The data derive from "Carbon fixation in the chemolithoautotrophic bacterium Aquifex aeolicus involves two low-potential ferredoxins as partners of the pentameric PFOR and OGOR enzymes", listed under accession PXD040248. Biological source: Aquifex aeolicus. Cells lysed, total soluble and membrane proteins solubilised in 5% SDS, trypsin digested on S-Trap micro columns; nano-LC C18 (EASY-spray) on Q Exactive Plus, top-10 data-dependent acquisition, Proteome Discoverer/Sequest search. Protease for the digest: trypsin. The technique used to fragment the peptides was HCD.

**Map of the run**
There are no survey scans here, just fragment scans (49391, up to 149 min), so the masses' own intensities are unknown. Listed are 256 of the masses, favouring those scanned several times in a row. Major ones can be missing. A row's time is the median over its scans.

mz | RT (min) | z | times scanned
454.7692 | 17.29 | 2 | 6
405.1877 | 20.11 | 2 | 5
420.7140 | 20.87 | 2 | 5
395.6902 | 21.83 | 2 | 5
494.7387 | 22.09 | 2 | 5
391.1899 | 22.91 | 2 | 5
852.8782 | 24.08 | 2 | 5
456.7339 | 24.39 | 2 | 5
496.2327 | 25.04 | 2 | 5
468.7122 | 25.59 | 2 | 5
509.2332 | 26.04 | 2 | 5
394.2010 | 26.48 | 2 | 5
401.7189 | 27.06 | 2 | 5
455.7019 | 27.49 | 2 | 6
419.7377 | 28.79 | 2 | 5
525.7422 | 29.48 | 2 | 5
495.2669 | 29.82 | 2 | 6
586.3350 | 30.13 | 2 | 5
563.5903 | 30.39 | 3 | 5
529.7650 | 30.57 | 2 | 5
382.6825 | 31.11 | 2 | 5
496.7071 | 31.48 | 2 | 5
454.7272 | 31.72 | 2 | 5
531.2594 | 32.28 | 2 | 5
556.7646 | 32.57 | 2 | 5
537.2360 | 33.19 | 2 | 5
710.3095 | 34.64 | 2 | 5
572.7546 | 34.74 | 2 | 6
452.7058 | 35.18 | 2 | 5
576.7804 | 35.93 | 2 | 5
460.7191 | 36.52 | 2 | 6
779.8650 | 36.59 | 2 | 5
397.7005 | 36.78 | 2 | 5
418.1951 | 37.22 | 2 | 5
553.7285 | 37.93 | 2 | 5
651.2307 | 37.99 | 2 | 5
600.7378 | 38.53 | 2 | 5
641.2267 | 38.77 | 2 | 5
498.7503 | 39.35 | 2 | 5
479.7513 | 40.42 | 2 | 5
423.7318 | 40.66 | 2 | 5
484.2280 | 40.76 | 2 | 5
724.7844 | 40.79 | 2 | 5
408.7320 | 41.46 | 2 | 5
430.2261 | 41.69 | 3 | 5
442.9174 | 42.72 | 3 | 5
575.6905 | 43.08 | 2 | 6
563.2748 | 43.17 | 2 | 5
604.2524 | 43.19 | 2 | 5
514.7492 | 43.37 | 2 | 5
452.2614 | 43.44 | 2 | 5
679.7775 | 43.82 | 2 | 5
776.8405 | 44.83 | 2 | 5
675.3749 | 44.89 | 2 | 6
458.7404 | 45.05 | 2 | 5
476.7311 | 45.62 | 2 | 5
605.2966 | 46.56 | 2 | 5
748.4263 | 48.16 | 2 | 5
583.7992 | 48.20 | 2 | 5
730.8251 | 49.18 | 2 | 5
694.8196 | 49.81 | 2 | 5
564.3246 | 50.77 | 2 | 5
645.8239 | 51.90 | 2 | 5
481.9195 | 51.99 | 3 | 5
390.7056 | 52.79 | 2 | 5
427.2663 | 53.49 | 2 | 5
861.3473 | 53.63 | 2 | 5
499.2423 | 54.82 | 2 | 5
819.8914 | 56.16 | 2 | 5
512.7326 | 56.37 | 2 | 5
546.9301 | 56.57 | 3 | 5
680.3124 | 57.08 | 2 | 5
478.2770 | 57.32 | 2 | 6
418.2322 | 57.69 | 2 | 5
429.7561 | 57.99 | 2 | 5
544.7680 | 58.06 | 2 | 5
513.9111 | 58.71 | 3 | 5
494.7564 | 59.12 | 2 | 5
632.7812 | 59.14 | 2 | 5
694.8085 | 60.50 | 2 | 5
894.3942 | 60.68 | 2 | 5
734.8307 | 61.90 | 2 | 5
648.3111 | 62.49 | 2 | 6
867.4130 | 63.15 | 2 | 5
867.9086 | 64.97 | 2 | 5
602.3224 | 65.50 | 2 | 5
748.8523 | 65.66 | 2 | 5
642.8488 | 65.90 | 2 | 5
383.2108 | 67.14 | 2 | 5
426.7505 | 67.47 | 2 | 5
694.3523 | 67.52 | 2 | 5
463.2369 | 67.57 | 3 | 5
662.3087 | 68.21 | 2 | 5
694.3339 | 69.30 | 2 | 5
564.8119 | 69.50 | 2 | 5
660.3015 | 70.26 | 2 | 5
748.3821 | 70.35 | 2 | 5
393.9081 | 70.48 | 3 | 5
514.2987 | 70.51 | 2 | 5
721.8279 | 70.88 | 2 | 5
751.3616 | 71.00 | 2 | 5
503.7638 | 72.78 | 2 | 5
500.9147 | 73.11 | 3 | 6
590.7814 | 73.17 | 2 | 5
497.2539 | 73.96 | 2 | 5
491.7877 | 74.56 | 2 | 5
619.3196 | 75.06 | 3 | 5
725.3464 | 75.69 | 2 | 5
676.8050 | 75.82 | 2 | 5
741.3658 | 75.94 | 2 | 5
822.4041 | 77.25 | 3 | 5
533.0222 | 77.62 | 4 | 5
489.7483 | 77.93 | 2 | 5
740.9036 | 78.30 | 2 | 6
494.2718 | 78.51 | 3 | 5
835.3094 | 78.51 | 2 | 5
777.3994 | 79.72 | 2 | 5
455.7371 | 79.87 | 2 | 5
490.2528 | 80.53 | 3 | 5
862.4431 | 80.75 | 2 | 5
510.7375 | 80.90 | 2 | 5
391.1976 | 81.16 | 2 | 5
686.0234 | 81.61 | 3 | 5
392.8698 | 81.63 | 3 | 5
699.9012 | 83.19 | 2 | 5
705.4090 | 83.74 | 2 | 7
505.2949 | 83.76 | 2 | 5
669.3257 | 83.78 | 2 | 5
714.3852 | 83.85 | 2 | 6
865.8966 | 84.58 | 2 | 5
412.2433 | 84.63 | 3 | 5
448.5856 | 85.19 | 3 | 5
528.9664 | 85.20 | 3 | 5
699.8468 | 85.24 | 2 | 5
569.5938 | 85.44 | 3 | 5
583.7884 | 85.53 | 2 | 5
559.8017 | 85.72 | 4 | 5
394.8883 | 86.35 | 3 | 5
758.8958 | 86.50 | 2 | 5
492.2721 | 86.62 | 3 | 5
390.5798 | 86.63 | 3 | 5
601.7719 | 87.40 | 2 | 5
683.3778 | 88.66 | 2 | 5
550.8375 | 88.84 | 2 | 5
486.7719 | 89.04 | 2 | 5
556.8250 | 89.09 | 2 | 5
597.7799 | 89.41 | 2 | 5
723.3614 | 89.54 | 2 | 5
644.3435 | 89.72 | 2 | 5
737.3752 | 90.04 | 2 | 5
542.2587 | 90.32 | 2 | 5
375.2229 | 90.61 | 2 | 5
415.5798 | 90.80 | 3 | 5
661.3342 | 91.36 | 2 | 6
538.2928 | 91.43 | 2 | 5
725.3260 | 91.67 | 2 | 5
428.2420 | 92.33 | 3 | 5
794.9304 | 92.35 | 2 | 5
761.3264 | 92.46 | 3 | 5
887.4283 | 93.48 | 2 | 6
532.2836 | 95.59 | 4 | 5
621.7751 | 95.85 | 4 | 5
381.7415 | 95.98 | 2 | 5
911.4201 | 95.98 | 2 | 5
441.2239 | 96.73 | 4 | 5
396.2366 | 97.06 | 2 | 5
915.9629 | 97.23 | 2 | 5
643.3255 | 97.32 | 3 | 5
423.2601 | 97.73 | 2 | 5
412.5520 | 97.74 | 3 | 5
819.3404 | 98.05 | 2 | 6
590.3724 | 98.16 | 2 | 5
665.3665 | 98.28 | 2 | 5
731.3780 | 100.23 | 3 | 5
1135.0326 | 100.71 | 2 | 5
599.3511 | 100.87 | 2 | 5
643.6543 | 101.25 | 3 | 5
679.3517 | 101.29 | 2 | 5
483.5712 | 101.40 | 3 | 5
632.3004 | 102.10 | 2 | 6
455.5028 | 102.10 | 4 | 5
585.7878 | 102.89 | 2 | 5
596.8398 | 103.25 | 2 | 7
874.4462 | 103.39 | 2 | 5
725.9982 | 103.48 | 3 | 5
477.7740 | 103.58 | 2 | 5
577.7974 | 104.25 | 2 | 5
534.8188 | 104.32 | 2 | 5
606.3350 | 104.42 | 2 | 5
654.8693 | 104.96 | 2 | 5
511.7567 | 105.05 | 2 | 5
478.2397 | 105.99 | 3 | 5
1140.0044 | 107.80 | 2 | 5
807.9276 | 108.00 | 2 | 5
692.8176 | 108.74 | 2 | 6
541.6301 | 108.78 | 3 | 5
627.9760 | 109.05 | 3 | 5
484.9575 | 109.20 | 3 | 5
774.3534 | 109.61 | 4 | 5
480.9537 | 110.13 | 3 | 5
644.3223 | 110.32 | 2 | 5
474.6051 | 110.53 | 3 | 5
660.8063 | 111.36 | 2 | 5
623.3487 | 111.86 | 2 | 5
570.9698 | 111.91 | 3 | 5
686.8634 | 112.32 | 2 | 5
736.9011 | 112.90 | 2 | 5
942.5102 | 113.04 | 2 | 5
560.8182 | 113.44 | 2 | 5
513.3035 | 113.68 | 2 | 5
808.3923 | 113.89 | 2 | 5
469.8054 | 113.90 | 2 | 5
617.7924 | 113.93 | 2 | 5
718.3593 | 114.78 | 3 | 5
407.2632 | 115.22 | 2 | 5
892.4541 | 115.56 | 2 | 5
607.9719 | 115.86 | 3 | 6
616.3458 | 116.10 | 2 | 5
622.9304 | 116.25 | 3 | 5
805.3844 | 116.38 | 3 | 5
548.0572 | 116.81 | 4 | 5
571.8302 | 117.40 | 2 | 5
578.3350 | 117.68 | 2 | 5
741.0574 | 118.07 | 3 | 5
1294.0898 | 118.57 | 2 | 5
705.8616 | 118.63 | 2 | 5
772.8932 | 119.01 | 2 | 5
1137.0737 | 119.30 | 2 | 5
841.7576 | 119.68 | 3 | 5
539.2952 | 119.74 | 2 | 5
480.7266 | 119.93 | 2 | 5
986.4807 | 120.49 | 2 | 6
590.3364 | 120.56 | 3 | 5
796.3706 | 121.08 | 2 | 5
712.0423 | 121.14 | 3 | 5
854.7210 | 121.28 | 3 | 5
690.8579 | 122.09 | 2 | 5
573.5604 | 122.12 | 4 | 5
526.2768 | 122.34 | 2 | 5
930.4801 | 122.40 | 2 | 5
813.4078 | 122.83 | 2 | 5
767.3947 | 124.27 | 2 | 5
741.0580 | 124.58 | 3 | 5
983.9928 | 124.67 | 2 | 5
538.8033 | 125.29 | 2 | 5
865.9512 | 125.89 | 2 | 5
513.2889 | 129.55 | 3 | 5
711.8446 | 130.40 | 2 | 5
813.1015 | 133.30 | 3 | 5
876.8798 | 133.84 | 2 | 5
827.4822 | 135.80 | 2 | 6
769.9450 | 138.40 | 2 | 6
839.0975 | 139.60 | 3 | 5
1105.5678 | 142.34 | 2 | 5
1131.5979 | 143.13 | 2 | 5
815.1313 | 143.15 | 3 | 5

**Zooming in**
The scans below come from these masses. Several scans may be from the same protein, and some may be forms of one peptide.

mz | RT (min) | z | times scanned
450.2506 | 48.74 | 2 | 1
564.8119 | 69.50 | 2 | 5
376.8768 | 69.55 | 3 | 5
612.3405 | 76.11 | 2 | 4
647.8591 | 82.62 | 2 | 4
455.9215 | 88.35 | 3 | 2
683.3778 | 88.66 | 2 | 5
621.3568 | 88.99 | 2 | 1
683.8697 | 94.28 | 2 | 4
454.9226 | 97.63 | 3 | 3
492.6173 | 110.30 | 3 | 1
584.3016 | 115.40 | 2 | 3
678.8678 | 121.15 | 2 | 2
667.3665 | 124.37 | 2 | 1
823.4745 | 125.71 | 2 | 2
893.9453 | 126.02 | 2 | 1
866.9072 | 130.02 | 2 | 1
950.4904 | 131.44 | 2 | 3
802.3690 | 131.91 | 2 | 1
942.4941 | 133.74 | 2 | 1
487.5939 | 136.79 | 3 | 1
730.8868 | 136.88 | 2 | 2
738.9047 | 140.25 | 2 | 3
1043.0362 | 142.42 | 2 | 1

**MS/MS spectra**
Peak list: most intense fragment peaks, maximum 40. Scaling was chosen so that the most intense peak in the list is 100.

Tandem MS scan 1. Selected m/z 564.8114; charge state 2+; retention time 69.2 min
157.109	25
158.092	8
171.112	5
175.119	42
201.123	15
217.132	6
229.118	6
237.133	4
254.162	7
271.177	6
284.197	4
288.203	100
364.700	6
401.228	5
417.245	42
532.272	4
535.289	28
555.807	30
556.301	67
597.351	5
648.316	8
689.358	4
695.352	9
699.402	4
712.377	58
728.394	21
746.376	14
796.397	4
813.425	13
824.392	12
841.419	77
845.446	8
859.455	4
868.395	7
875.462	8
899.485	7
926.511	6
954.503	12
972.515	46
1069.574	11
Possible sequences:
1. RPFPVDEIR, probability 99%
Protein: Ferredoxin oxidoreductase alpha subunit (forA2, O67229)
Assigned peaks:
y1: 175.119
y2: 288.203
y3: 417.245
y4: 532.272
y6: 728.394
y6^2: 364.700
y7: 875.462
y8: 972.515
b2: 254.162
b3: 401.228
b5: 597.351
b6: 712.377
b7: 841.419
b8: 954.503
y1-H2O: 157.109
y1-NH3: 158.092
y2-NH3: 271.177
b2-NH3: 237.133
b6-NH3: 695.352
b7-NH3: 824.392
a7: 813.425
a8: 926.511
precursor-H2O^2: 555.807
precursor-NH3^2: 556.301

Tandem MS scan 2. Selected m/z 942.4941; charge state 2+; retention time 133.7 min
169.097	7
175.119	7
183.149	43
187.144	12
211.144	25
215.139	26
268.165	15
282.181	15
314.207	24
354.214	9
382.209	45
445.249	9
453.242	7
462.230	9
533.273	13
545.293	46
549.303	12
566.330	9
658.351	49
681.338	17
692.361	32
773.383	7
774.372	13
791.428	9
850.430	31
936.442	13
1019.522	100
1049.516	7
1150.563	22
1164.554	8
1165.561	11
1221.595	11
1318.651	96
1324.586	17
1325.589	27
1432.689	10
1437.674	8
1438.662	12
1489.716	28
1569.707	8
Possible sequences:
1. LAPIGNPAMPMVFPDSVK, probability 99%
Protein: Peroxiredoxin family protein (aq_389, O66710)
Assigned peaks:
y5: 545.293
y6: 692.361
y7: 791.428
y9: 1019.522
y10: 1150.563
y11: 1221.595
y12: 1318.651
y13: 1432.689
y14: 1489.716
y16^2: 850.430
b3: 282.181
b6: 566.330
b6-NH3: 549.303
AP internal: 169.097
PI-CO internal: 183.149
PI internal: 211.144
PIG internal: 268.165
PIGN internal: 382.209
Likely interfering peptide: TLVMIC(cam)DIYDPVTGER/2 at m/z 941.46, with y1 175.119, b2 215.139, b3 314.207, b4 445.249, y4 462.230, y6 658.351, y7 773.383, y8 936.442, y10 1164.554, y11 1324.586, y12 1437.674

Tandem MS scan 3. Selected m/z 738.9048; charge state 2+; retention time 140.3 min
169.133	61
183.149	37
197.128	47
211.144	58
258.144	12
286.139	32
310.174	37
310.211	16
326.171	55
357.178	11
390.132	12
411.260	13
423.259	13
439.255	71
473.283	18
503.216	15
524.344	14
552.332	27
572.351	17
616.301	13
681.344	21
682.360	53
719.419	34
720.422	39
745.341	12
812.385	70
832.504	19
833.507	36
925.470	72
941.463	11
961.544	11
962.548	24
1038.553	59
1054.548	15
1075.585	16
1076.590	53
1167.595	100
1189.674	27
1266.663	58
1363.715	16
Possible sequences:
1. LPVELIMEEIYK, probability 99%
Protein: Ferredoxin oxidoreductase alpha subunit (forA2, O67229)
Assigned peaks:
y2: 310.174
y3: 423.259
y5: 681.344
y6: 812.385
y7: 925.470
y8: 1038.553
y9: 1167.595
y10: 1266.663
y11: 1363.715
y11^2: 682.360
b2: 211.144
b3: 310.211
b4: 439.255
b9: 1054.548
a2: 183.149
a4: 411.260
PV-CO internal: 169.133
PV internal: 197.128
PVE internal: 326.171
MEE internal: 390.132
IMEE internal: 503.216

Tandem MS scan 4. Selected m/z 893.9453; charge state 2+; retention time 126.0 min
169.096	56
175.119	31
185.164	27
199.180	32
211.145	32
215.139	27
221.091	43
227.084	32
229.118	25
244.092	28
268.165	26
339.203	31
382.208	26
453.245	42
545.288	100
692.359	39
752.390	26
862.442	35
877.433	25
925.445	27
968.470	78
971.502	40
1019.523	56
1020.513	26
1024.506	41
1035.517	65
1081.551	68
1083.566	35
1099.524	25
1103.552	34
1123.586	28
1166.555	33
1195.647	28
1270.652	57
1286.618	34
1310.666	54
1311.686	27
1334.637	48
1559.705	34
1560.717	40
Possible sequences:
1. APIGNPAM(ox)PMVFPDSVK, probability 50%
2. APIGNPAMPM(ox)VFPDSVK, probability 40%
Protein: Peroxiredoxin family protein (aq_389, O66710)
Assigned peaks, assuming the first:
y5: 545.288
y6: 692.359
y9: 1019.523
y10: 1166.555
y12: 1334.637
b2: 169.096
b4: 339.203
b5: 453.245
y12-CH4SO: 1270.652
PIG internal: 268.165
PIGN internal: 382.208

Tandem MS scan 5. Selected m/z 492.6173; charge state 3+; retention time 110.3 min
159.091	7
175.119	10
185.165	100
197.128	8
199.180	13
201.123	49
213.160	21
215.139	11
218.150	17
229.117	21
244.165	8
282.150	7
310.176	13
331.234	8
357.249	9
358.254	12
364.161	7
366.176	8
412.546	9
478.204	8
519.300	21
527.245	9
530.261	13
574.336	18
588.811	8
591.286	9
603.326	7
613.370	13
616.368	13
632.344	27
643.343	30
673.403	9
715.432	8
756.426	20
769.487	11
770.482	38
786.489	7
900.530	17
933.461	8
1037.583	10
Possible sequences:
1. IVPEHNIVGWLAK, probability 99%
Protein: Ferredoxin oxidoreductase alpha subunit (forA2, O67229)
Assigned peaks:
y2: 218.150
y3: 331.234
y5: 574.336
y6: 673.403
y7: 786.489
y8: 900.530
y9: 1037.583
y9^2: 519.300
y11^2: 632.344
b2: 213.160
y2-NH3: 201.123
a2: 185.165
VP internal: 197.128
PEH internal: 364.161
PEHN internal: 478.204
PEHNI internal: 591.286
W immonium: 159.091

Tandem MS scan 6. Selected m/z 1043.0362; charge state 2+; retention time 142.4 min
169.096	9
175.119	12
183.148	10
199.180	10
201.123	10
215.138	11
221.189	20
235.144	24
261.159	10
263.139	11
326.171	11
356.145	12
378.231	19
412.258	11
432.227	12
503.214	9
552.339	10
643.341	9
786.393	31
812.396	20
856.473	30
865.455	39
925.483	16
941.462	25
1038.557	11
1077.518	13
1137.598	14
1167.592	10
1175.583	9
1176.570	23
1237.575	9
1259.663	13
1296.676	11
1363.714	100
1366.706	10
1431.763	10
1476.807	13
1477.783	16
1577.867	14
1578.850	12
Compared with scan 3, the neutral mass is about 608.26 Da heavier. The peaks in common include scan 3's y6, y7, y8, y9 and y11.
Possible sequences:
1. VYGGMTLPVELIMEEIYK, probability 90%
Protein: Ferredoxin oxidoreductase alpha subunit (forA2, O67229)
Assigned peaks:
y6: 812.396
y7: 925.483
y8: 1038.557
y9: 1167.592
y11: 1363.714
y12: 1476.807
y13: 1577.867
b2: 263.139
a2: 235.144
PVE internal: 326.171
PVELI internal: 552.339

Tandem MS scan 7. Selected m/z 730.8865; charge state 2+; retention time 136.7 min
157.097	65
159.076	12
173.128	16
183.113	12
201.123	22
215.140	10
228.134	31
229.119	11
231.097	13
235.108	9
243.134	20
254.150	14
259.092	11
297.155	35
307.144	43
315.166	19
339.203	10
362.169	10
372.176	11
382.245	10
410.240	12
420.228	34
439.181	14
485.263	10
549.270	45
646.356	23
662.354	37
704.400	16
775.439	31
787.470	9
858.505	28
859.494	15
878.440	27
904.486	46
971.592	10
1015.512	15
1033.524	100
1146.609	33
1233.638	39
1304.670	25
Possible sequences:
1. GVASIEELLELC(cam)K, probability 99%
Protein: Peroxiredoxin family protein (aq_389, O66710)
Assigned peaks:
y2: 307.144
y3: 420.228
y4: 549.270
y5: 662.354
y6: 775.439
y7: 904.486
y8: 1033.524
y9: 1146.609
y10: 1233.638
y11: 1304.670
b2: 157.097
b3: 228.134
b4: 315.166
y8-H2O: 1015.512
b4-H2O: 297.155
b5-H2O: 410.240
AS internal: 159.076
SI-CO internal: 173.128
SI-H2O internal: 183.113
SI internal: 201.123
IE-CO internal: 215.140
EE-CO internal: 231.097
IE internal: 243.134
EE internal: 259.092
IEE internal: 372.176
IEEL internal: 485.263

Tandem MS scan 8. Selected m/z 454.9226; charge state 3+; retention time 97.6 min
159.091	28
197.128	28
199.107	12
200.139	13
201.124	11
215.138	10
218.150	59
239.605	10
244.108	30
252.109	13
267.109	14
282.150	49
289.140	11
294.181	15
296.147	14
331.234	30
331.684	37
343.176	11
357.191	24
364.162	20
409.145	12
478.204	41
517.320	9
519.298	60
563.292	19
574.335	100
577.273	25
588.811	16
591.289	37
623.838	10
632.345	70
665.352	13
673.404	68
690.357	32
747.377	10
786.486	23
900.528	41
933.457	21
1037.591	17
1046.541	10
Relative to scan 5, the neutral mass is about 113.08 Da lighter. Shared peaks include scan 5's y3, y5, y6, y7, y8, y9, y9^2 and y11^2.
Possible sequences:
1. VPEHNIVGWLAK, probability 99%
Protein: Ferredoxin oxidoreductase alpha subunit (forA2, O67229)
Assigned peaks:
y2: 218.150
y3: 331.234
y5: 574.335
y6: 673.404
y7: 786.486
y8: 900.528
y9: 1037.591
y9^2: 519.298
y11^2: 632.345
b2: 197.128
b5: 577.273
b5^2: 289.140
b6: 690.357
y2-H2O: 200.139
y2-NH3: 201.124
y11-NH3^2: 623.838
GW internal: 244.108
HN internal: 252.109
EH internal: 267.109
VGW internal: 343.176
GWL internal: 357.191
PEH internal: 364.162
PEHN internal: 478.204
PEHNI internal: 591.289
W immonium: 159.091

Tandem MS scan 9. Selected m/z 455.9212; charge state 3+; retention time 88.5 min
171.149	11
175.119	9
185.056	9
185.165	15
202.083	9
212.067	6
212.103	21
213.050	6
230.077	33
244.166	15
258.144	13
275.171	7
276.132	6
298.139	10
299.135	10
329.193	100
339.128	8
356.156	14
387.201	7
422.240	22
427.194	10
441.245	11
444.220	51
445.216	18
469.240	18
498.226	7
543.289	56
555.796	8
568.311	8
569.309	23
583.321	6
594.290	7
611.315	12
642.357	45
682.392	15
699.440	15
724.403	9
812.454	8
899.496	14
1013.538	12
Possible sequences:
1. AAIPNSGIVVDGPR, probability 99%
Protein: Ferredoxin oxidoreductase alpha subunit (forA2, O67229)
Assigned peaks:
y1: 175.119
y3: 329.193
y4: 444.220
y5: 543.289
y6: 642.357
y9: 899.496
y10: 1013.538
y11^2: 555.796
b7: 611.315
b8: 724.403
y4-NH3: 427.194
y9-H2O^2: 441.245
b7-NH3: 594.290
a7: 583.321
NS internal: 202.083
PN internal: 212.103
SGI internal: 258.144
PNS internal: 299.135
PNSG internal: 356.156
PNSGI internal: 469.240
PNSGIV internal: 568.311

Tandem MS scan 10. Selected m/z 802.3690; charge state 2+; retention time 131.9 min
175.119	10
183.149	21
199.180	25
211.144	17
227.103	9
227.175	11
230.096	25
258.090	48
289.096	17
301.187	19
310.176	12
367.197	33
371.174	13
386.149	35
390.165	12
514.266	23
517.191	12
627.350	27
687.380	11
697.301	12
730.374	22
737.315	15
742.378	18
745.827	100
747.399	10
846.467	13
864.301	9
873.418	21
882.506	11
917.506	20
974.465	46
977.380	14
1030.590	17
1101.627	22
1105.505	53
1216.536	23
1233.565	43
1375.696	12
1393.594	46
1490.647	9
Possible sequences:
1. IPC(cam)QMTMDLFGYK, probability 99%
Protein: Peroxiredoxin family protein (aq_389, O66710)
Assigned peaks:
y2: 310.176
y3: 367.197
y4: 514.266
y5: 627.350
y6: 742.378
y7: 873.418
y8: 974.465
y9: 1105.505
y10: 1233.565
y11: 1393.594
y11^2: 697.301
y12: 1490.647
y12^2: 745.827
b2: 211.144
b3: 371.174
b8: 977.380
y10-NH3: 1216.536
y12-NH3^2: 737.315
a2: 183.149
PC(cam)-CO internal: 230.096
PC(cam) internal: 258.090
C(cam)Q internal: 289.096
PC(cam)Q internal: 386.149
PC(cam)QM internal: 517.191

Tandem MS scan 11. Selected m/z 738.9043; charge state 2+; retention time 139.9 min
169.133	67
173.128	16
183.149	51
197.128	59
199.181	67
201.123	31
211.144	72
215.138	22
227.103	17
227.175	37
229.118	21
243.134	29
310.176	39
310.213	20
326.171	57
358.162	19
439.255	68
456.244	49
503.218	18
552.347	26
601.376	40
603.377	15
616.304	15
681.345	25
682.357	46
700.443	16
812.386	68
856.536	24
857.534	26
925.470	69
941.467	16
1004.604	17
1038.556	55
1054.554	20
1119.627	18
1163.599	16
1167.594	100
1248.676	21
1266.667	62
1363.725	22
The same precursor as scan 3 and at about the same time. The peaks in common include scan 3's y5, y6, y7, y8, y9, y10, y11 and y11^2.
Possible sequences:
1. LPVELIMEEIYK, probability 99%
Protein: Ferredoxin oxidoreductase alpha subunit (forA2, O67229)
Assigned peaks:
y2: 310.176
y5: 681.345
y6: 812.386
y7: 925.470
y8: 1038.556
y9: 1167.594
y10: 1266.667
y11: 1363.725
y11^2: 682.357
b2: 211.144
b3: 310.213
b4: 439.255
b9: 1054.554
a2: 183.149
PV-CO internal: 169.133
PV internal: 197.128
LI-CO internal: 199.181
VE-CO internal: 201.123
EL-CO internal: 215.138
LI internal: 227.175
VE internal: 229.118
EL internal: 243.134
PVE internal: 326.171
IMEE internal: 503.218

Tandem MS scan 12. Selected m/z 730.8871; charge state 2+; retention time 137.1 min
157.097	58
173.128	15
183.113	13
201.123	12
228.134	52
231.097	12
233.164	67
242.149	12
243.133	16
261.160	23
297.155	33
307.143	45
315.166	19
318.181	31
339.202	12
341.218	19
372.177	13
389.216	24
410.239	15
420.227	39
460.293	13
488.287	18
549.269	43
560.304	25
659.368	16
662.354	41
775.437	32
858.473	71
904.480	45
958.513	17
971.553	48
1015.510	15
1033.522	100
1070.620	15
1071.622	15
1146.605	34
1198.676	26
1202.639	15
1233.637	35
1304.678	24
Same precursor as scan 7 and at about the same time. Shared peaks include scan 7's y4, y5, y6, y7, y8, y9, y10 and y11.
Possible sequences:
1. GVASIEELLELC(cam)K, probability 99%
Protein: Peroxiredoxin family protein (aq_389, O66710)
Assigned peaks:
y2: 307.143
y3: 420.227
y4: 549.269
y5: 662.354
y6: 775.437
y7: 904.480
y8: 1033.522
y9: 1146.605
y10: 1233.637
y11: 1304.678
b2: 157.097
b3: 228.134
b4: 315.166
y8-H2O: 1015.510
b4-H2O: 297.155
b5-H2O: 410.239
SI-CO internal: 173.128
SI-H2O internal: 183.113
SI internal: 201.123
IE internal: 243.133
IEE internal: 372.177
Likely interfering peptide: FIGAVLGAAVGDALGK/2 at m/z 729.92, with b2 261.160, b3 318.181, b4 389.216, b5 488.287, y6 560.304, y7 659.368, y11 971.553, y12 1070.620, y14 1198.676

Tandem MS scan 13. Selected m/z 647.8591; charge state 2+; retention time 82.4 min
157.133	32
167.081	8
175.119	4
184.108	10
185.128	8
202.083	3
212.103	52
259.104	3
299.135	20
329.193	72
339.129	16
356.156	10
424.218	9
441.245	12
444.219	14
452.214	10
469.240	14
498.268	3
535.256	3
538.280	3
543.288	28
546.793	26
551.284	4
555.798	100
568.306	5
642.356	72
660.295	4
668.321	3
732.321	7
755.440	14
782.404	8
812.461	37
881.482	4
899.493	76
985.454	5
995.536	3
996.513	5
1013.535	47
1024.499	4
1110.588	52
Against scan 9, the neutral mass is about 71.04 Da lighter. Recurring here: that scan's y1, y3, y4, y5, y6, y9, y10 and y11^2.
Possible sequences:
1. AIPNSGIVVDGPR, probability 99%
Protein: Ferredoxin oxidoreductase alpha subunit (forA2, O67229)
Assigned peaks:
y1: 175.119
y3: 329.193
y4: 444.219
y5: 543.288
y6: 642.356
y7: 755.440
y8: 812.461
y9: 899.493
y10: 1013.535
y11: 1110.588
y11^2: 555.798
b2: 185.128
y9-H2O: 881.482
y9-H2O^2: 441.245
y10-NH3: 996.513
y10-H2O^2: 498.268
y11-H2O^2: 546.793
a2: 157.133
PN-CO internal: 184.108
NS internal: 202.083
PN internal: 212.103
NSG internal: 259.104
PNS internal: 299.135
PNSG internal: 356.156
PNSGI internal: 469.240
PNSGIV internal: 568.306

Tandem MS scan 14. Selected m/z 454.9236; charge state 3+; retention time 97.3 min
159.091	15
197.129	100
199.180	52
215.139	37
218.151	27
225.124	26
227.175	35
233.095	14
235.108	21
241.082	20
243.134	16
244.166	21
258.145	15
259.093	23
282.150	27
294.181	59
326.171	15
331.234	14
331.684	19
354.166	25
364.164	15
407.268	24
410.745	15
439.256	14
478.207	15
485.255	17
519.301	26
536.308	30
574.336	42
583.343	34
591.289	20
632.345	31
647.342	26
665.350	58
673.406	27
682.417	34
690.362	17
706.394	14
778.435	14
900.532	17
Same precursor as scan 8 and at about the same time. Shared peaks include scan 8's b6, y2, y3, y5, y6, y8, y9^2 and y11^2.
Possible sequences:
1. VPEHNIVGWLAK, probability 99%
Protein: Ferredoxin oxidoreductase alpha subunit (forA2, O67229)
Assigned peaks:
y2: 218.151
y3: 331.234
y5: 574.336
y6: 673.406
y8: 900.532
y9^2: 519.301
y11^2: 632.345
b2: 197.129
b3: 326.171
b6: 690.362
PEH internal: 364.164
PEHN internal: 478.207
PEHNI internal: 591.289
W immonium: 159.091

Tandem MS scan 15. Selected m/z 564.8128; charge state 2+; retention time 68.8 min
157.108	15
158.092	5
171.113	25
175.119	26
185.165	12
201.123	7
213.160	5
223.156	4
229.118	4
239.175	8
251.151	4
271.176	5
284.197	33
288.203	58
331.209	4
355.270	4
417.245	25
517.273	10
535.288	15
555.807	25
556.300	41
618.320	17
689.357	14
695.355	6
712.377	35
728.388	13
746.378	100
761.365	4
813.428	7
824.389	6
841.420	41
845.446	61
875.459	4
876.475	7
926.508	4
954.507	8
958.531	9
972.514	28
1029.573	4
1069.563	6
Same precursor as scan 1 and at about the same time. The peaks in common include that scan's b7, b8, y1, y2, y3, y6, y7 and y8.
Possible sequences:
1. RPFPVDEIR, probability 99%
Protein: Ferredoxin oxidoreductase alpha subunit (forA2, O67229)
Assigned peaks:
y1: 175.119
y2: 288.203
y3: 417.245
y6: 728.388
y7: 875.459
y8: 972.514
b6: 712.377
b7: 841.420
b8: 954.507
y1-H2O: 157.108
y1-NH3: 158.092
y2-NH3: 271.176
b6-NH3: 695.355
b7-NH3: 824.389
a7: 813.428
a8: 926.508
precursor-H2O^2: 555.807
precursor-NH3^2: 556.300

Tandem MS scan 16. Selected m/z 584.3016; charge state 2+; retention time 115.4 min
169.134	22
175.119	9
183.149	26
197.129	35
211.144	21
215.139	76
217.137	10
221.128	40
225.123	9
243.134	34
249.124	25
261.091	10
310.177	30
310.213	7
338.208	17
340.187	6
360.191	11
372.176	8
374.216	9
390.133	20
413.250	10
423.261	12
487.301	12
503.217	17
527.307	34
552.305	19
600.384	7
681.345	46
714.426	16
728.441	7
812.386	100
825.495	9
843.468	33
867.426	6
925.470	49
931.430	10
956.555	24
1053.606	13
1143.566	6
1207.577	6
Relative to scan 11, this peptide measures about 309.21 Da lighter. Recurring here: scan 11's y2, y5, y6 and y7.
Possible sequences:
1. ELIMEEIYK, probability 99%
Protein: Ferredoxin oxidoreductase alpha subunit (forA2, O67229)
Assigned peaks:
y2: 310.177
y3: 423.261
y4: 552.305
y5: 681.345
y6: 812.386
y7: 925.470
b2: 243.134
b2-H2O: 225.123
b3-H2O: 338.208
a2: 215.139
ME internal: 261.091
EEI internal: 372.176
MEE internal: 390.133
IMEE internal: 503.217

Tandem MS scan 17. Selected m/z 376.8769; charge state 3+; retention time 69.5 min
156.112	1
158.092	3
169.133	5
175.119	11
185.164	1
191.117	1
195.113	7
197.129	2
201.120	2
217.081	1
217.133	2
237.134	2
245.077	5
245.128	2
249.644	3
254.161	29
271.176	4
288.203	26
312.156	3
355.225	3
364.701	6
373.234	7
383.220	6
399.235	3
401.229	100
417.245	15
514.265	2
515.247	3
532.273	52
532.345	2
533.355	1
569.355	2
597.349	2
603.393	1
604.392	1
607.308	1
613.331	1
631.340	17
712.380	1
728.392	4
The same neutral mass as scan 1, in a different charge state and at about the same time. Recurring here: that scan's b5, b6, y1, y2, y3, y4, y6 and y6^2.
Possible sequences:
1. RPFPVDEIR, probability 99%
Protein: Ferredoxin oxidoreductase alpha subunit (forA2, O67229)
Assigned peaks:
y1: 175.119
y2: 288.203
y3: 417.245
y4: 532.273
y5: 631.340
y6: 728.392
y6^2: 364.701
b2: 254.161
b3: 401.229
b3^2: 201.120
b4^2: 249.644
b5: 597.349
b6: 712.380
y1-NH3: 158.092
y2-NH3: 271.176
y3-H2O: 399.235
y4-H2O: 514.265
y4-NH3: 515.247
y5-H2O: 613.331
b2-NH3: 237.134
b3-H2O: 383.220
a3: 373.234
a5: 569.355
PV-CO internal: 169.133
PV internal: 197.129
DE-CO internal: 217.081
PF-CO internal: 217.133
DE internal: 245.077
PF internal: 245.128
PVD internal: 312.156

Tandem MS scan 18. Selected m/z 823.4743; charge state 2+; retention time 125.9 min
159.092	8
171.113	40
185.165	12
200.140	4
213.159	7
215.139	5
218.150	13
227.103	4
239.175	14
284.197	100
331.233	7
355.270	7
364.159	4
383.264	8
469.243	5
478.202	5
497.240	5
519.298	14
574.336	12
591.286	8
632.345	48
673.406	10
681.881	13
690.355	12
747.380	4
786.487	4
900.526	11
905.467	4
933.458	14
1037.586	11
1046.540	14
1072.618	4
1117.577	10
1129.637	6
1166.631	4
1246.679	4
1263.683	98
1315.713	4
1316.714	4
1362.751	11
Relative to scan 5, this peptide measures about 170.10 Da heavier. The peaks in common include scan 5's y3, y5, y6, y7, y8, y9, y9^2 and y11^2. Moved by the same mass: that scan's b2 to 383.264 (b4 here).
Possible sequences:
1. AVIVPEHNIVGWLAK, probability 99%
Protein: Ferredoxin oxidoreductase alpha subunit (forA2, O67229)
Assigned peaks:
y2: 218.150
y3: 331.233
y5: 574.336
y6: 673.406
y7: 786.487
y8: 900.526
y9: 1037.586
y9^2: 519.298
y10: 1166.631
y11: 1263.683
y11^2: 632.345
y12: 1362.751
y12^2: 681.881
b2: 171.113
b3: 284.197
b4: 383.264
b10: 1072.618
b11: 1129.637
b12: 1315.713
y2-H2O: 200.140
a4: 355.270
VI-CO internal: 185.165
VI internal: 213.159
PE internal: 227.103
PEH internal: 364.159
PEHN internal: 478.202
PEHNI internal: 591.286
PEHNIV internal: 690.355
W immonium: 159.092
b12 M+1: 1316.714

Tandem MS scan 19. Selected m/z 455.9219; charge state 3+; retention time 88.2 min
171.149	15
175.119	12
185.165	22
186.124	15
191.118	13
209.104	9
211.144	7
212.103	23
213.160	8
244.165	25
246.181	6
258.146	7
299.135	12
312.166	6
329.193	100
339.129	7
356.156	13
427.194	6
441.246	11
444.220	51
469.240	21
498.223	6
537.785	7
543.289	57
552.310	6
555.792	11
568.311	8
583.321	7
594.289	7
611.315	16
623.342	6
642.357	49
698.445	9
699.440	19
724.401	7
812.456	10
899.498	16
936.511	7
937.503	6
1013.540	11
The same precursor as scan 9 and at about the same time. The peaks in common include scan 9's b8, y1, y3, y4, y5, y6, y9 and y10.
Possible sequences:
1. AAIPNSGIVVDGPR, probability 99%
Protein: Ferredoxin oxidoreductase alpha subunit (forA2, O67229)
Assigned peaks:
y1: 175.119
y3: 329.193
y4: 444.220
y5: 543.289
y6: 642.357
y8: 812.456
y9: 899.498
y10: 1013.540
b7: 611.315
b8: 724.401
y3-NH3: 312.166
y4-NH3: 427.194
y9-H2O^2: 441.246
b7-NH3: 594.289
a7: 583.321
IV-CO internal: 185.165
IP internal: 211.144
PN internal: 212.103
IV internal: 213.160
SGI internal: 258.146
PNS internal: 299.135
PNSG internal: 356.156
PNSGI internal: 469.240
PNSGIV internal: 568.311

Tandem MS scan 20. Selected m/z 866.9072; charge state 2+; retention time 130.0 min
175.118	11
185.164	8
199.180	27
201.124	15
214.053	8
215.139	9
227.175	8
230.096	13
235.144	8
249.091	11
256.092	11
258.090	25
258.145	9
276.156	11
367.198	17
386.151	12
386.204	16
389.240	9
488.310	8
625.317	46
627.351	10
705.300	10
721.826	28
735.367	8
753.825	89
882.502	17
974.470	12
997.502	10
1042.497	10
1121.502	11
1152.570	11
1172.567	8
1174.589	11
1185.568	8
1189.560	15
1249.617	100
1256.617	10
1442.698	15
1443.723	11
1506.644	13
Relative to scan 10, this peptide measures about 129.08 Da heavier. Recurring here: scan 10's y3, y5 and y8.
Possible sequences:
1. LIPC(cam)QM(ox)TMDLFGYK, probability 90%
Protein: Peroxiredoxin family protein (aq_389, O66710)
Assigned peaks:
y3: 367.198
y5: 627.351
y8: 974.470
y9: 1121.502
y11^2: 705.300
y12: 1506.644
y12^2: 753.825
b2: 227.175
y10-CH4SO: 1185.568
y12-CH4SO^2: 721.826
a2: 199.180
PC(cam)Q internal: 386.151

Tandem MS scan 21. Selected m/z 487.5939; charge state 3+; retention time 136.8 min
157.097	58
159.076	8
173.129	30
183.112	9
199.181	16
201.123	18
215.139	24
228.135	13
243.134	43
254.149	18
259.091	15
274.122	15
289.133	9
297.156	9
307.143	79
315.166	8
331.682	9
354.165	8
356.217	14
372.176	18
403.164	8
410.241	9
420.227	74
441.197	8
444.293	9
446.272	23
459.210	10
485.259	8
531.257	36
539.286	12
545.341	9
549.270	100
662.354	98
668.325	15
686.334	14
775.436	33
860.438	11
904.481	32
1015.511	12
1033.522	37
Same neutral mass as scan 12, at another charge and at about the same time. Shared peaks include that scan's b4, y2, y3, y4, y5, y6, y7 and y8.
Possible sequences:
1. GVASIEELLELC(cam)K, probability 99%
Protein: Peroxiredoxin family protein (aq_389, O66710)
Assigned peaks:
y2: 307.143
y3: 420.227
y4: 549.270
y5: 662.354
y5^2: 331.682
y6: 775.436
y7: 904.481
y8: 1033.522
b2: 157.097
b3: 228.135
b4: 315.166
b7: 686.334
y2-H2O: 289.133
y4-H2O: 531.257
y8-H2O: 1015.511
b4-H2O: 297.156
b5-H2O: 410.241
b6-H2O: 539.286
b7-H2O: 668.325
AS internal: 159.076
SI-CO internal: 173.129
SI-H2O internal: 183.112
SI internal: 201.123
IE-CO internal: 215.139
IE internal: 243.134
EE internal: 259.091
LC(cam) internal: 274.122
IEE-H2O internal: 354.165
ELL internal: 356.217
IEE internal: 372.176
ELC(cam) internal: 403.164
SIEE internal: 459.210
IEEL internal: 485.259

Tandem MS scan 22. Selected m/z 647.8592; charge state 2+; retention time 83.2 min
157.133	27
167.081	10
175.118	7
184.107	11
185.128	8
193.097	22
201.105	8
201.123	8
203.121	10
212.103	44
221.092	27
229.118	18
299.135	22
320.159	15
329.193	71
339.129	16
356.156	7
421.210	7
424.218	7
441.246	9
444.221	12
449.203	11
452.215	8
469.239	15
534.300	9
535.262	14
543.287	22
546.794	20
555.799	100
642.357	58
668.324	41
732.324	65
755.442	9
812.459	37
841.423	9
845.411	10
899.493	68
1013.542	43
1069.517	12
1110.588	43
The same precursor as scan 13. Shared peaks include scan 13's y5, y6, y7, y8, y9, y10, y11 and y11^2.
Possible sequences:
1. AIPNSGIVVDGPR, probability 99%
Protein: Ferredoxin oxidoreductase alpha subunit (forA2, O67229)
Assigned peaks:
y1: 175.118
y3: 329.193
y4: 444.221
y5: 543.287
y6: 642.357
y7: 755.442
y8: 812.459
y9: 899.493
y10: 1013.542
y11: 1110.588
y11^2: 555.799
b2: 185.128
y9-H2O^2: 441.246
y11-H2O^2: 546.794
a2: 157.133
PN-CO internal: 184.107
PN internal: 212.103
PNS internal: 299.135
PNSG internal: 356.156
PNSGI internal: 469.239

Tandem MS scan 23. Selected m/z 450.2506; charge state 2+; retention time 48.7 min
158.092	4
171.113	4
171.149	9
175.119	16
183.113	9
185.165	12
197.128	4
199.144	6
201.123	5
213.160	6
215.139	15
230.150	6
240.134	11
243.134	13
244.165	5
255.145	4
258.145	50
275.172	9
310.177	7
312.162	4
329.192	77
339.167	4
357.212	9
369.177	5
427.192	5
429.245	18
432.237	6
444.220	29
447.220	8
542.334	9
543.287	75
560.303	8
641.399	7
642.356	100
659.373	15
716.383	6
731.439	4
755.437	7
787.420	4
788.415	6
Relative to scan 13, the neutral mass is about 395.22 Da lighter. The peaks in common include scan 13's y1, y3, y4, y5, y6 and y7.
Possible sequences:
1. SGIVVDGPR, probability 99%
Protein: Ferredoxin oxidoreductase alpha subunit (forA2, O67229)
Assigned peaks:
y1: 175.119
y3: 329.192
y4: 444.220
y5: 543.287
y6: 642.356
y7: 755.437
b3: 258.145
b4: 357.212
y1-NH3: 158.092
y2-NH3: 255.145
y3-NH3: 312.162
y4-NH3: 427.192
b3-H2O: 240.134
a3: 230.150
GI internal: 171.113
VV-CO internal: 171.149
IV-CO internal: 185.165
VV internal: 199.144
IV internal: 213.160
VDGP internal: 369.177

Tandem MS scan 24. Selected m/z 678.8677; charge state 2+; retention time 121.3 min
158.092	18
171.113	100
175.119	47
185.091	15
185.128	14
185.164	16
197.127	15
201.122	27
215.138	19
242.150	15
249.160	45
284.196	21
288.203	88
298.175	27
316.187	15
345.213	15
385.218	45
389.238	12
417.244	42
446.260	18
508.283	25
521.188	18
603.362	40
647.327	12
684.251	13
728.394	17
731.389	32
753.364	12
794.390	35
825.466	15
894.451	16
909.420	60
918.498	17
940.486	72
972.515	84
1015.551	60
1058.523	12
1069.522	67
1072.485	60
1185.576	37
Compared with scan 15, the neutral mass is about 228.11 Da heavier. Shared peaks include that scan's y1, y2, y3, y6 and y8. Shifted by that mass: scan 15's b6 to 940.486 (b8 here), b7 to 1069.522 (b9 here).
Possible sequences:
1. (fo)-SLRPFPVDEIR, probability 80%
2. anything else, probability 20%
Protein: Ferredoxin oxidoreductase alpha subunit (forA2, O67229), if the peptide is right
Assigned peaks:
y1: 175.119
y2: 288.203
y3: 417.244
y6: 728.394
y8: 972.515
b3: 385.218
b7: 825.466
b8: 940.486
b9: 1069.522
y1-NH3: 158.092
a2: 201.122

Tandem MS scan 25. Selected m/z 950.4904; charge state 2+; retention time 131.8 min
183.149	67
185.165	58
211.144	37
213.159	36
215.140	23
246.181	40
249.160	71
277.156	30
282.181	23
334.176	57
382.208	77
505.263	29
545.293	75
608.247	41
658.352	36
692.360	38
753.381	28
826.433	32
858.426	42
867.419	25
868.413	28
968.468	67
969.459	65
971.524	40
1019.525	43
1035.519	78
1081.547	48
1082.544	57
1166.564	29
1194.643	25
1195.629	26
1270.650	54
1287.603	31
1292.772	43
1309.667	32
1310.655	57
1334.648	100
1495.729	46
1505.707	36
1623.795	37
Possible sequences:
1. LAPIGNPAMPM(ox)VFPDSVK, probability 50%
2. LAPIGNPAM(ox)PMVFPDSVK, probability 50%
Protein: Peroxiredoxin family protein (aq_389, O66710)
Assigned peaks, assuming the first:
y2: 246.181
y5: 545.293
y6: 692.360
y9: 1035.519
y10: 1166.564
y12: 1334.648
y14: 1505.707
y16^2: 858.426
b3: 282.181
y9-CH4SO: 971.524
y12-CH4SO: 1270.650
y16-CH4SO^2: 826.433
PIGN internal: 382.208

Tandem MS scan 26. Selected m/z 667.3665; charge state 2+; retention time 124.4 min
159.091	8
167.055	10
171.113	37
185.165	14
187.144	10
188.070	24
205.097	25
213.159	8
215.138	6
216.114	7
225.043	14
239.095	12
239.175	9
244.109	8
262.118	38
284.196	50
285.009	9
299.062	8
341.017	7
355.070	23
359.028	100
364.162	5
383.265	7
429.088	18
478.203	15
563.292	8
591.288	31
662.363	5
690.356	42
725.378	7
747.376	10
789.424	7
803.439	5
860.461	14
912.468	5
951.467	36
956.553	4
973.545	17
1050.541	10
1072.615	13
Against scan 18, the neutral mass is about 312.22 Da lighter. Recurring here: that scan's b2, b3, b4 and b10. Shifted by that mass: that scan's y5 to 262.118 (y2 here), y9 to 725.378 (y6 here), y11 to 951.467 (y8 here), y12 to 1050.541 (y9 here).
Possible sequences:
1. AVIVPEHNIVGW, probability 99%
Protein: Ferredoxin oxidoreductase alpha subunit (forA2, O67229)
Assigned peaks:
y1: 205.097
y2: 262.118
y6: 725.378
y8: 951.467
y9: 1050.541
b2: 171.113
b3: 284.196
b4: 383.265
b8: 860.461
b9: 973.545
b10: 1072.615
y2-H2O: 244.109
PEH internal: 364.162
PEHN internal: 478.203
PEHNI internal: 591.288
PEHNIV internal: 690.356
W immonium: 159.091

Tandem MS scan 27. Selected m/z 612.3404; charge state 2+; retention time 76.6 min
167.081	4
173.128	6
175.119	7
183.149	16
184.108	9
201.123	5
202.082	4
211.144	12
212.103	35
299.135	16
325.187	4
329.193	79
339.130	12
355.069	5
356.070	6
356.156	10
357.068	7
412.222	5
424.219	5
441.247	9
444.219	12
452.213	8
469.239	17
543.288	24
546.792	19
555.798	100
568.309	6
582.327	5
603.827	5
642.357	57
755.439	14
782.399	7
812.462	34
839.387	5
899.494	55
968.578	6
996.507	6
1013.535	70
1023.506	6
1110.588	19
Compared with scan 13, this peptide measures about 71.04 Da lighter. Recurring here: that scan's y5, y6, y7, y8, y9, y10, y11 and y11^2.
Possible sequences:
1. IPNSGIVVDGPR, probability 99%
Protein: Ferredoxin oxidoreductase alpha subunit (forA2, O67229)
Assigned peaks:
y1: 175.119
y3: 329.193
y4: 444.219
y5: 543.288
y6: 642.357
y7: 755.439
y8: 812.462
y9: 899.494
y10: 1013.535
y11: 1110.588
y11^2: 555.798
b2: 211.144
b3: 325.187
b4: 412.222
b5: 469.239
b6: 582.327
y9-H2O^2: 441.247
y10-NH3: 996.507
y11-H2O^2: 546.792
b5-NH3: 452.213
a2: 183.149
precursor-NH3^2: 603.827
PN-CO internal: 184.108
NS internal: 202.082
PN internal: 212.103
PNS internal: 299.135
PNSG internal: 356.156
PNSGIV internal: 568.309

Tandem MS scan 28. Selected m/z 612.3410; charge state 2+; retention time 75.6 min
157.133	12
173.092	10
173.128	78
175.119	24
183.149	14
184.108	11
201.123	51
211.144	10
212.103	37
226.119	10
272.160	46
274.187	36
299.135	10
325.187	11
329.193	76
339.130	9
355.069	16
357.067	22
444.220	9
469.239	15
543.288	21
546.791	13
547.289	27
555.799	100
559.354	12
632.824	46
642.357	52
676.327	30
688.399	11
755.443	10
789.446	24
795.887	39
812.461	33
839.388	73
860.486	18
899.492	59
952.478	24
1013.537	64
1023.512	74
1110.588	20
Same precursor as scan 27. Recurring here: that scan's y5, y6, y7, y8, y9, y10, y11 and y11^2.
Possible sequences:
1. IPNSGIVVDGPR, probability 99%
Protein: Ferredoxin oxidoreductase alpha subunit (forA2, O67229)
Assigned peaks:
y1: 175.119
y3: 329.193
y4: 444.220
y5: 543.288
y6: 642.357
y7: 755.443
y8: 812.461
y9: 899.492
y10: 1013.537
y11: 1110.588
y11^2: 555.799
b2: 211.144
b3: 325.187
b5: 469.239
y11-H2O^2: 546.791
y11-NH3^2: 547.289
a2: 183.149
PN-CO internal: 184.108
PN internal: 212.103
PNS internal: 299.135

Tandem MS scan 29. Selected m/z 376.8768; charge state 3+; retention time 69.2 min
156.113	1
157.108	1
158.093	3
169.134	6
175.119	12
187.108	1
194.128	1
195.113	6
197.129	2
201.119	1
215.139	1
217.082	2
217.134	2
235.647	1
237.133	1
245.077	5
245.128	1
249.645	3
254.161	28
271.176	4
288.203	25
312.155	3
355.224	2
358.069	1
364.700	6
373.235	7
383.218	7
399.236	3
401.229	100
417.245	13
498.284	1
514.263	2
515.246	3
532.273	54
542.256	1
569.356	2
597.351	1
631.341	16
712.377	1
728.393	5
Same precursor as scan 17 and at about the same time. Shared peaks include scan 17's b6, y1, y2, y3, y4, y5, y6 and y6^2.
Possible sequences:
1. RPFPVDEIR, probability 99%
Protein: Ferredoxin oxidoreductase alpha subunit (forA2, O67229)
Assigned peaks:
y1: 175.119
y2: 288.203
y3: 417.245
y4: 532.273
y5: 631.341
y6: 728.393
y6^2: 364.700
b2: 254.161
b3: 401.229
b3^2: 201.119
b4: 498.284
b4^2: 249.645
b5: 597.351
b6: 712.377
y1-H2O: 157.108
y1-NH3: 158.093
y2-NH3: 271.176
y3-H2O: 399.236
y4-H2O: 514.263
y4-NH3: 515.246
b2-NH3: 237.133
b3-H2O: 383.218
a3: 373.235
a5: 569.356
PV-CO internal: 169.134
PV internal: 197.129
DE-CO internal: 217.082
PF-CO internal: 217.134
DE internal: 245.077
PF internal: 245.128
PVD internal: 312.155

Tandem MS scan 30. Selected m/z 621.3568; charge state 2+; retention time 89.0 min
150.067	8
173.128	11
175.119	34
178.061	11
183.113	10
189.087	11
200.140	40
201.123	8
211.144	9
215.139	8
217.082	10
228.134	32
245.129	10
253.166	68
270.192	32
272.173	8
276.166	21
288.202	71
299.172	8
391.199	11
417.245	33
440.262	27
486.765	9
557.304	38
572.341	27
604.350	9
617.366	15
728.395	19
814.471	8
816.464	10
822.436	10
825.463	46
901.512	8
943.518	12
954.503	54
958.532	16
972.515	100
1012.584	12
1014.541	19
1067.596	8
Relative to scan 15, this peptide measures about 113.09 Da heavier. Recurring here: that scan's y1, y2, y3, y6 and y8. Moved by the same mass: scan 15's b6 to 825.463 (b7 here), b7 to 954.503 (b8 here), b8 to 1067.596 (b9 here).
Possible sequences:
1. LRPFPVDEIR, probability 95%
Protein: Ferredoxin oxidoreductase alpha subunit (forA2, O67229)
Assigned peaks:
y1: 175.119
y2: 288.202
y3: 417.245
y6: 728.395
y8: 972.515
y8^2: 486.765
b2: 270.192
b7: 825.463
b8: 954.503
b9: 1067.596
b2-NH3: 253.166
PF internal: 245.129

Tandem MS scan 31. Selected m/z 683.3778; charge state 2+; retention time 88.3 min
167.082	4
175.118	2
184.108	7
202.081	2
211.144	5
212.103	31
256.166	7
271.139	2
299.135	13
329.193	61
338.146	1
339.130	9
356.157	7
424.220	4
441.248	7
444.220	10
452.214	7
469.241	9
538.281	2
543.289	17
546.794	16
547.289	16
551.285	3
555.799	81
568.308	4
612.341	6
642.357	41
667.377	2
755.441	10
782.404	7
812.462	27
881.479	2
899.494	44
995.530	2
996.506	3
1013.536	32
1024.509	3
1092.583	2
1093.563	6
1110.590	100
Same neutral mass as scan 9, in a different charge state and at about the same time. Shared peaks include scan 9's y1, y3, y4, y5, y6, y9, y10 and y11^2.
Possible sequences:
1. AAIPNSGIVVDGPR, probability 99%
Protein: Ferredoxin oxidoreductase alpha subunit (forA2, O67229)
Assigned peaks:
y1: 175.118
y3: 329.193
y4: 444.220
y5: 543.289
y6: 642.357
y7: 755.441
y8: 812.462
y9: 899.494
y10: 1013.536
y11: 1110.590
y11^2: 555.799
y12^2: 612.341
b3: 256.166
y9-H2O: 881.479
y9-H2O^2: 441.248
y10-H2O: 995.530
y10-NH3: 996.506
y11-H2O: 1092.583
y11-NH3: 1093.563
y11-H2O^2: 546.794
y11-NH3^2: 547.289
PN-CO internal: 184.108
NS internal: 202.081
IP internal: 211.144
PN internal: 212.103
PNS internal: 299.135
PNSG internal: 356.157
PNSGI internal: 469.241
PNSGIV internal: 568.308

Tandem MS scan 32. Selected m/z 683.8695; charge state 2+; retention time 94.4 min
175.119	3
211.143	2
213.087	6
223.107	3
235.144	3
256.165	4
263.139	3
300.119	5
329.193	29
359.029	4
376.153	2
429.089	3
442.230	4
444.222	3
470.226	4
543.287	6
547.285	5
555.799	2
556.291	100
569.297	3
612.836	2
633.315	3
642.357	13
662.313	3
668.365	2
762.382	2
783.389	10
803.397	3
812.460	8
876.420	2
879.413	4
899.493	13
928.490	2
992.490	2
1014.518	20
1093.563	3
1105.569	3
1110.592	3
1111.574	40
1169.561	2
Compared with scan 19, the neutral mass is about 0.98 Da heavier. Recurring here: that scan's y1, y3, y4, y5, y6, y8 and y9. Moved by the same mass: scan 19's y10 to 1014.518.
Possible sequences:
1. AAIPN(deam)SGIVVDGPR, probability 99%
Protein: Ferredoxin oxidoreductase alpha subunit (forA2, O67229)
Assigned peaks:
y1: 175.119
y3: 329.193
y4: 444.222
y5: 543.287
y6: 642.357
y8: 812.460
y9: 899.493
y10: 1014.518
y11: 1111.574
y11^2: 556.291
y12^2: 612.836
b3: 256.165
y11-H2O: 1093.563
y11-H2O^2: 547.285
IP internal: 211.143
PN(deam) internal: 213.087
PN(deam)S internal: 300.119
PN(deam)SGI internal: 470.226

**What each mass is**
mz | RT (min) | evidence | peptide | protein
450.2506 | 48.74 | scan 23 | SGIVVDGPR | forA2
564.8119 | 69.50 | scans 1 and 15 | RPFPVDEIR | forA2
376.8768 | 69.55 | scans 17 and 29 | RPFPVDEIR | forA2
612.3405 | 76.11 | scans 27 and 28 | IPNSGIVVDGPR | forA2
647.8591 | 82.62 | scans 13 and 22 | AIPNSGIVVDGPR | forA2
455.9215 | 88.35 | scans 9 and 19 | AAIPNSGIVVDGPR | forA2
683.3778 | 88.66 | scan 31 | AAIPNSGIVVDGPR | forA2
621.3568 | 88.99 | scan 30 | LRPFPVDEIR | forA2
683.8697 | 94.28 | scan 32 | AAIPN(deam)SGIVVDGPR | forA2
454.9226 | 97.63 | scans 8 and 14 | VPEHNIVGWLAK | forA2
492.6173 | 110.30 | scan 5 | IVPEHNIVGWLAK | forA2
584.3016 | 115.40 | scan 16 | ELIMEEIYK | forA2
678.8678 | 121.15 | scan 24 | (fo)-SLRPFPVDEIR (uncertain) | forA2, if the peptide is right
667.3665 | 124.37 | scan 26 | AVIVPEHNIVGW | forA2
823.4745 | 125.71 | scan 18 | AVIVPEHNIVGWLAK | forA2
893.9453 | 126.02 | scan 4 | APIGNPAM(ox)PMVFPDSVK (site uncertain) | Peroxiredoxin family protein (O66710)
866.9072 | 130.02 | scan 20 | LIPC(cam)QM(ox)TMDLFGYK | Peroxiredoxin family protein (O66710)
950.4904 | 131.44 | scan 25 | LAPIGNPAMPM(ox)VFPDSVK (site uncertain) | Peroxiredoxin family protein (O66710)
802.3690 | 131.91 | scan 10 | IPC(cam)QMTMDLFGYK | Peroxiredoxin family protein (O66710)
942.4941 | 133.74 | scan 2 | LAPIGNPAMPMVFPDSVK | Peroxiredoxin family protein (O66710)
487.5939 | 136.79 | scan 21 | GVASIEELLELC(cam)K | Peroxiredoxin family protein (O66710)
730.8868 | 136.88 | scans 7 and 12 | GVASIEELLELC(cam)K | Peroxiredoxin family protein (O66710)
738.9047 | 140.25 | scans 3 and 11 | LPVELIMEEIYK | forA2
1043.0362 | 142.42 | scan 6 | VYGGMTLPVELIMEEIYK | forA2

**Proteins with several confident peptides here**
- Scans 1, 3, 5, 6, 8, 9, 11, 13, 14, 15, 16, 17, 18, 19, 22, 23, 26, 27, 28, 29, 30, 31 and 32: 13 peptides of Ferredoxin oxidoreductase alpha subunit (forA2, O67229). These scans cover residues 311-320, 328-342 and 346-377 of its 389 residues. Scan 24 may belong here too.
- Scans 2, 4, 7, 10, 12, 20, 21 and 25: 5 peptides of Peroxiredoxin family protein (aq_389, O66710). These scans cover residues 57-74, 119-131 and 137-150 of its 182 residues.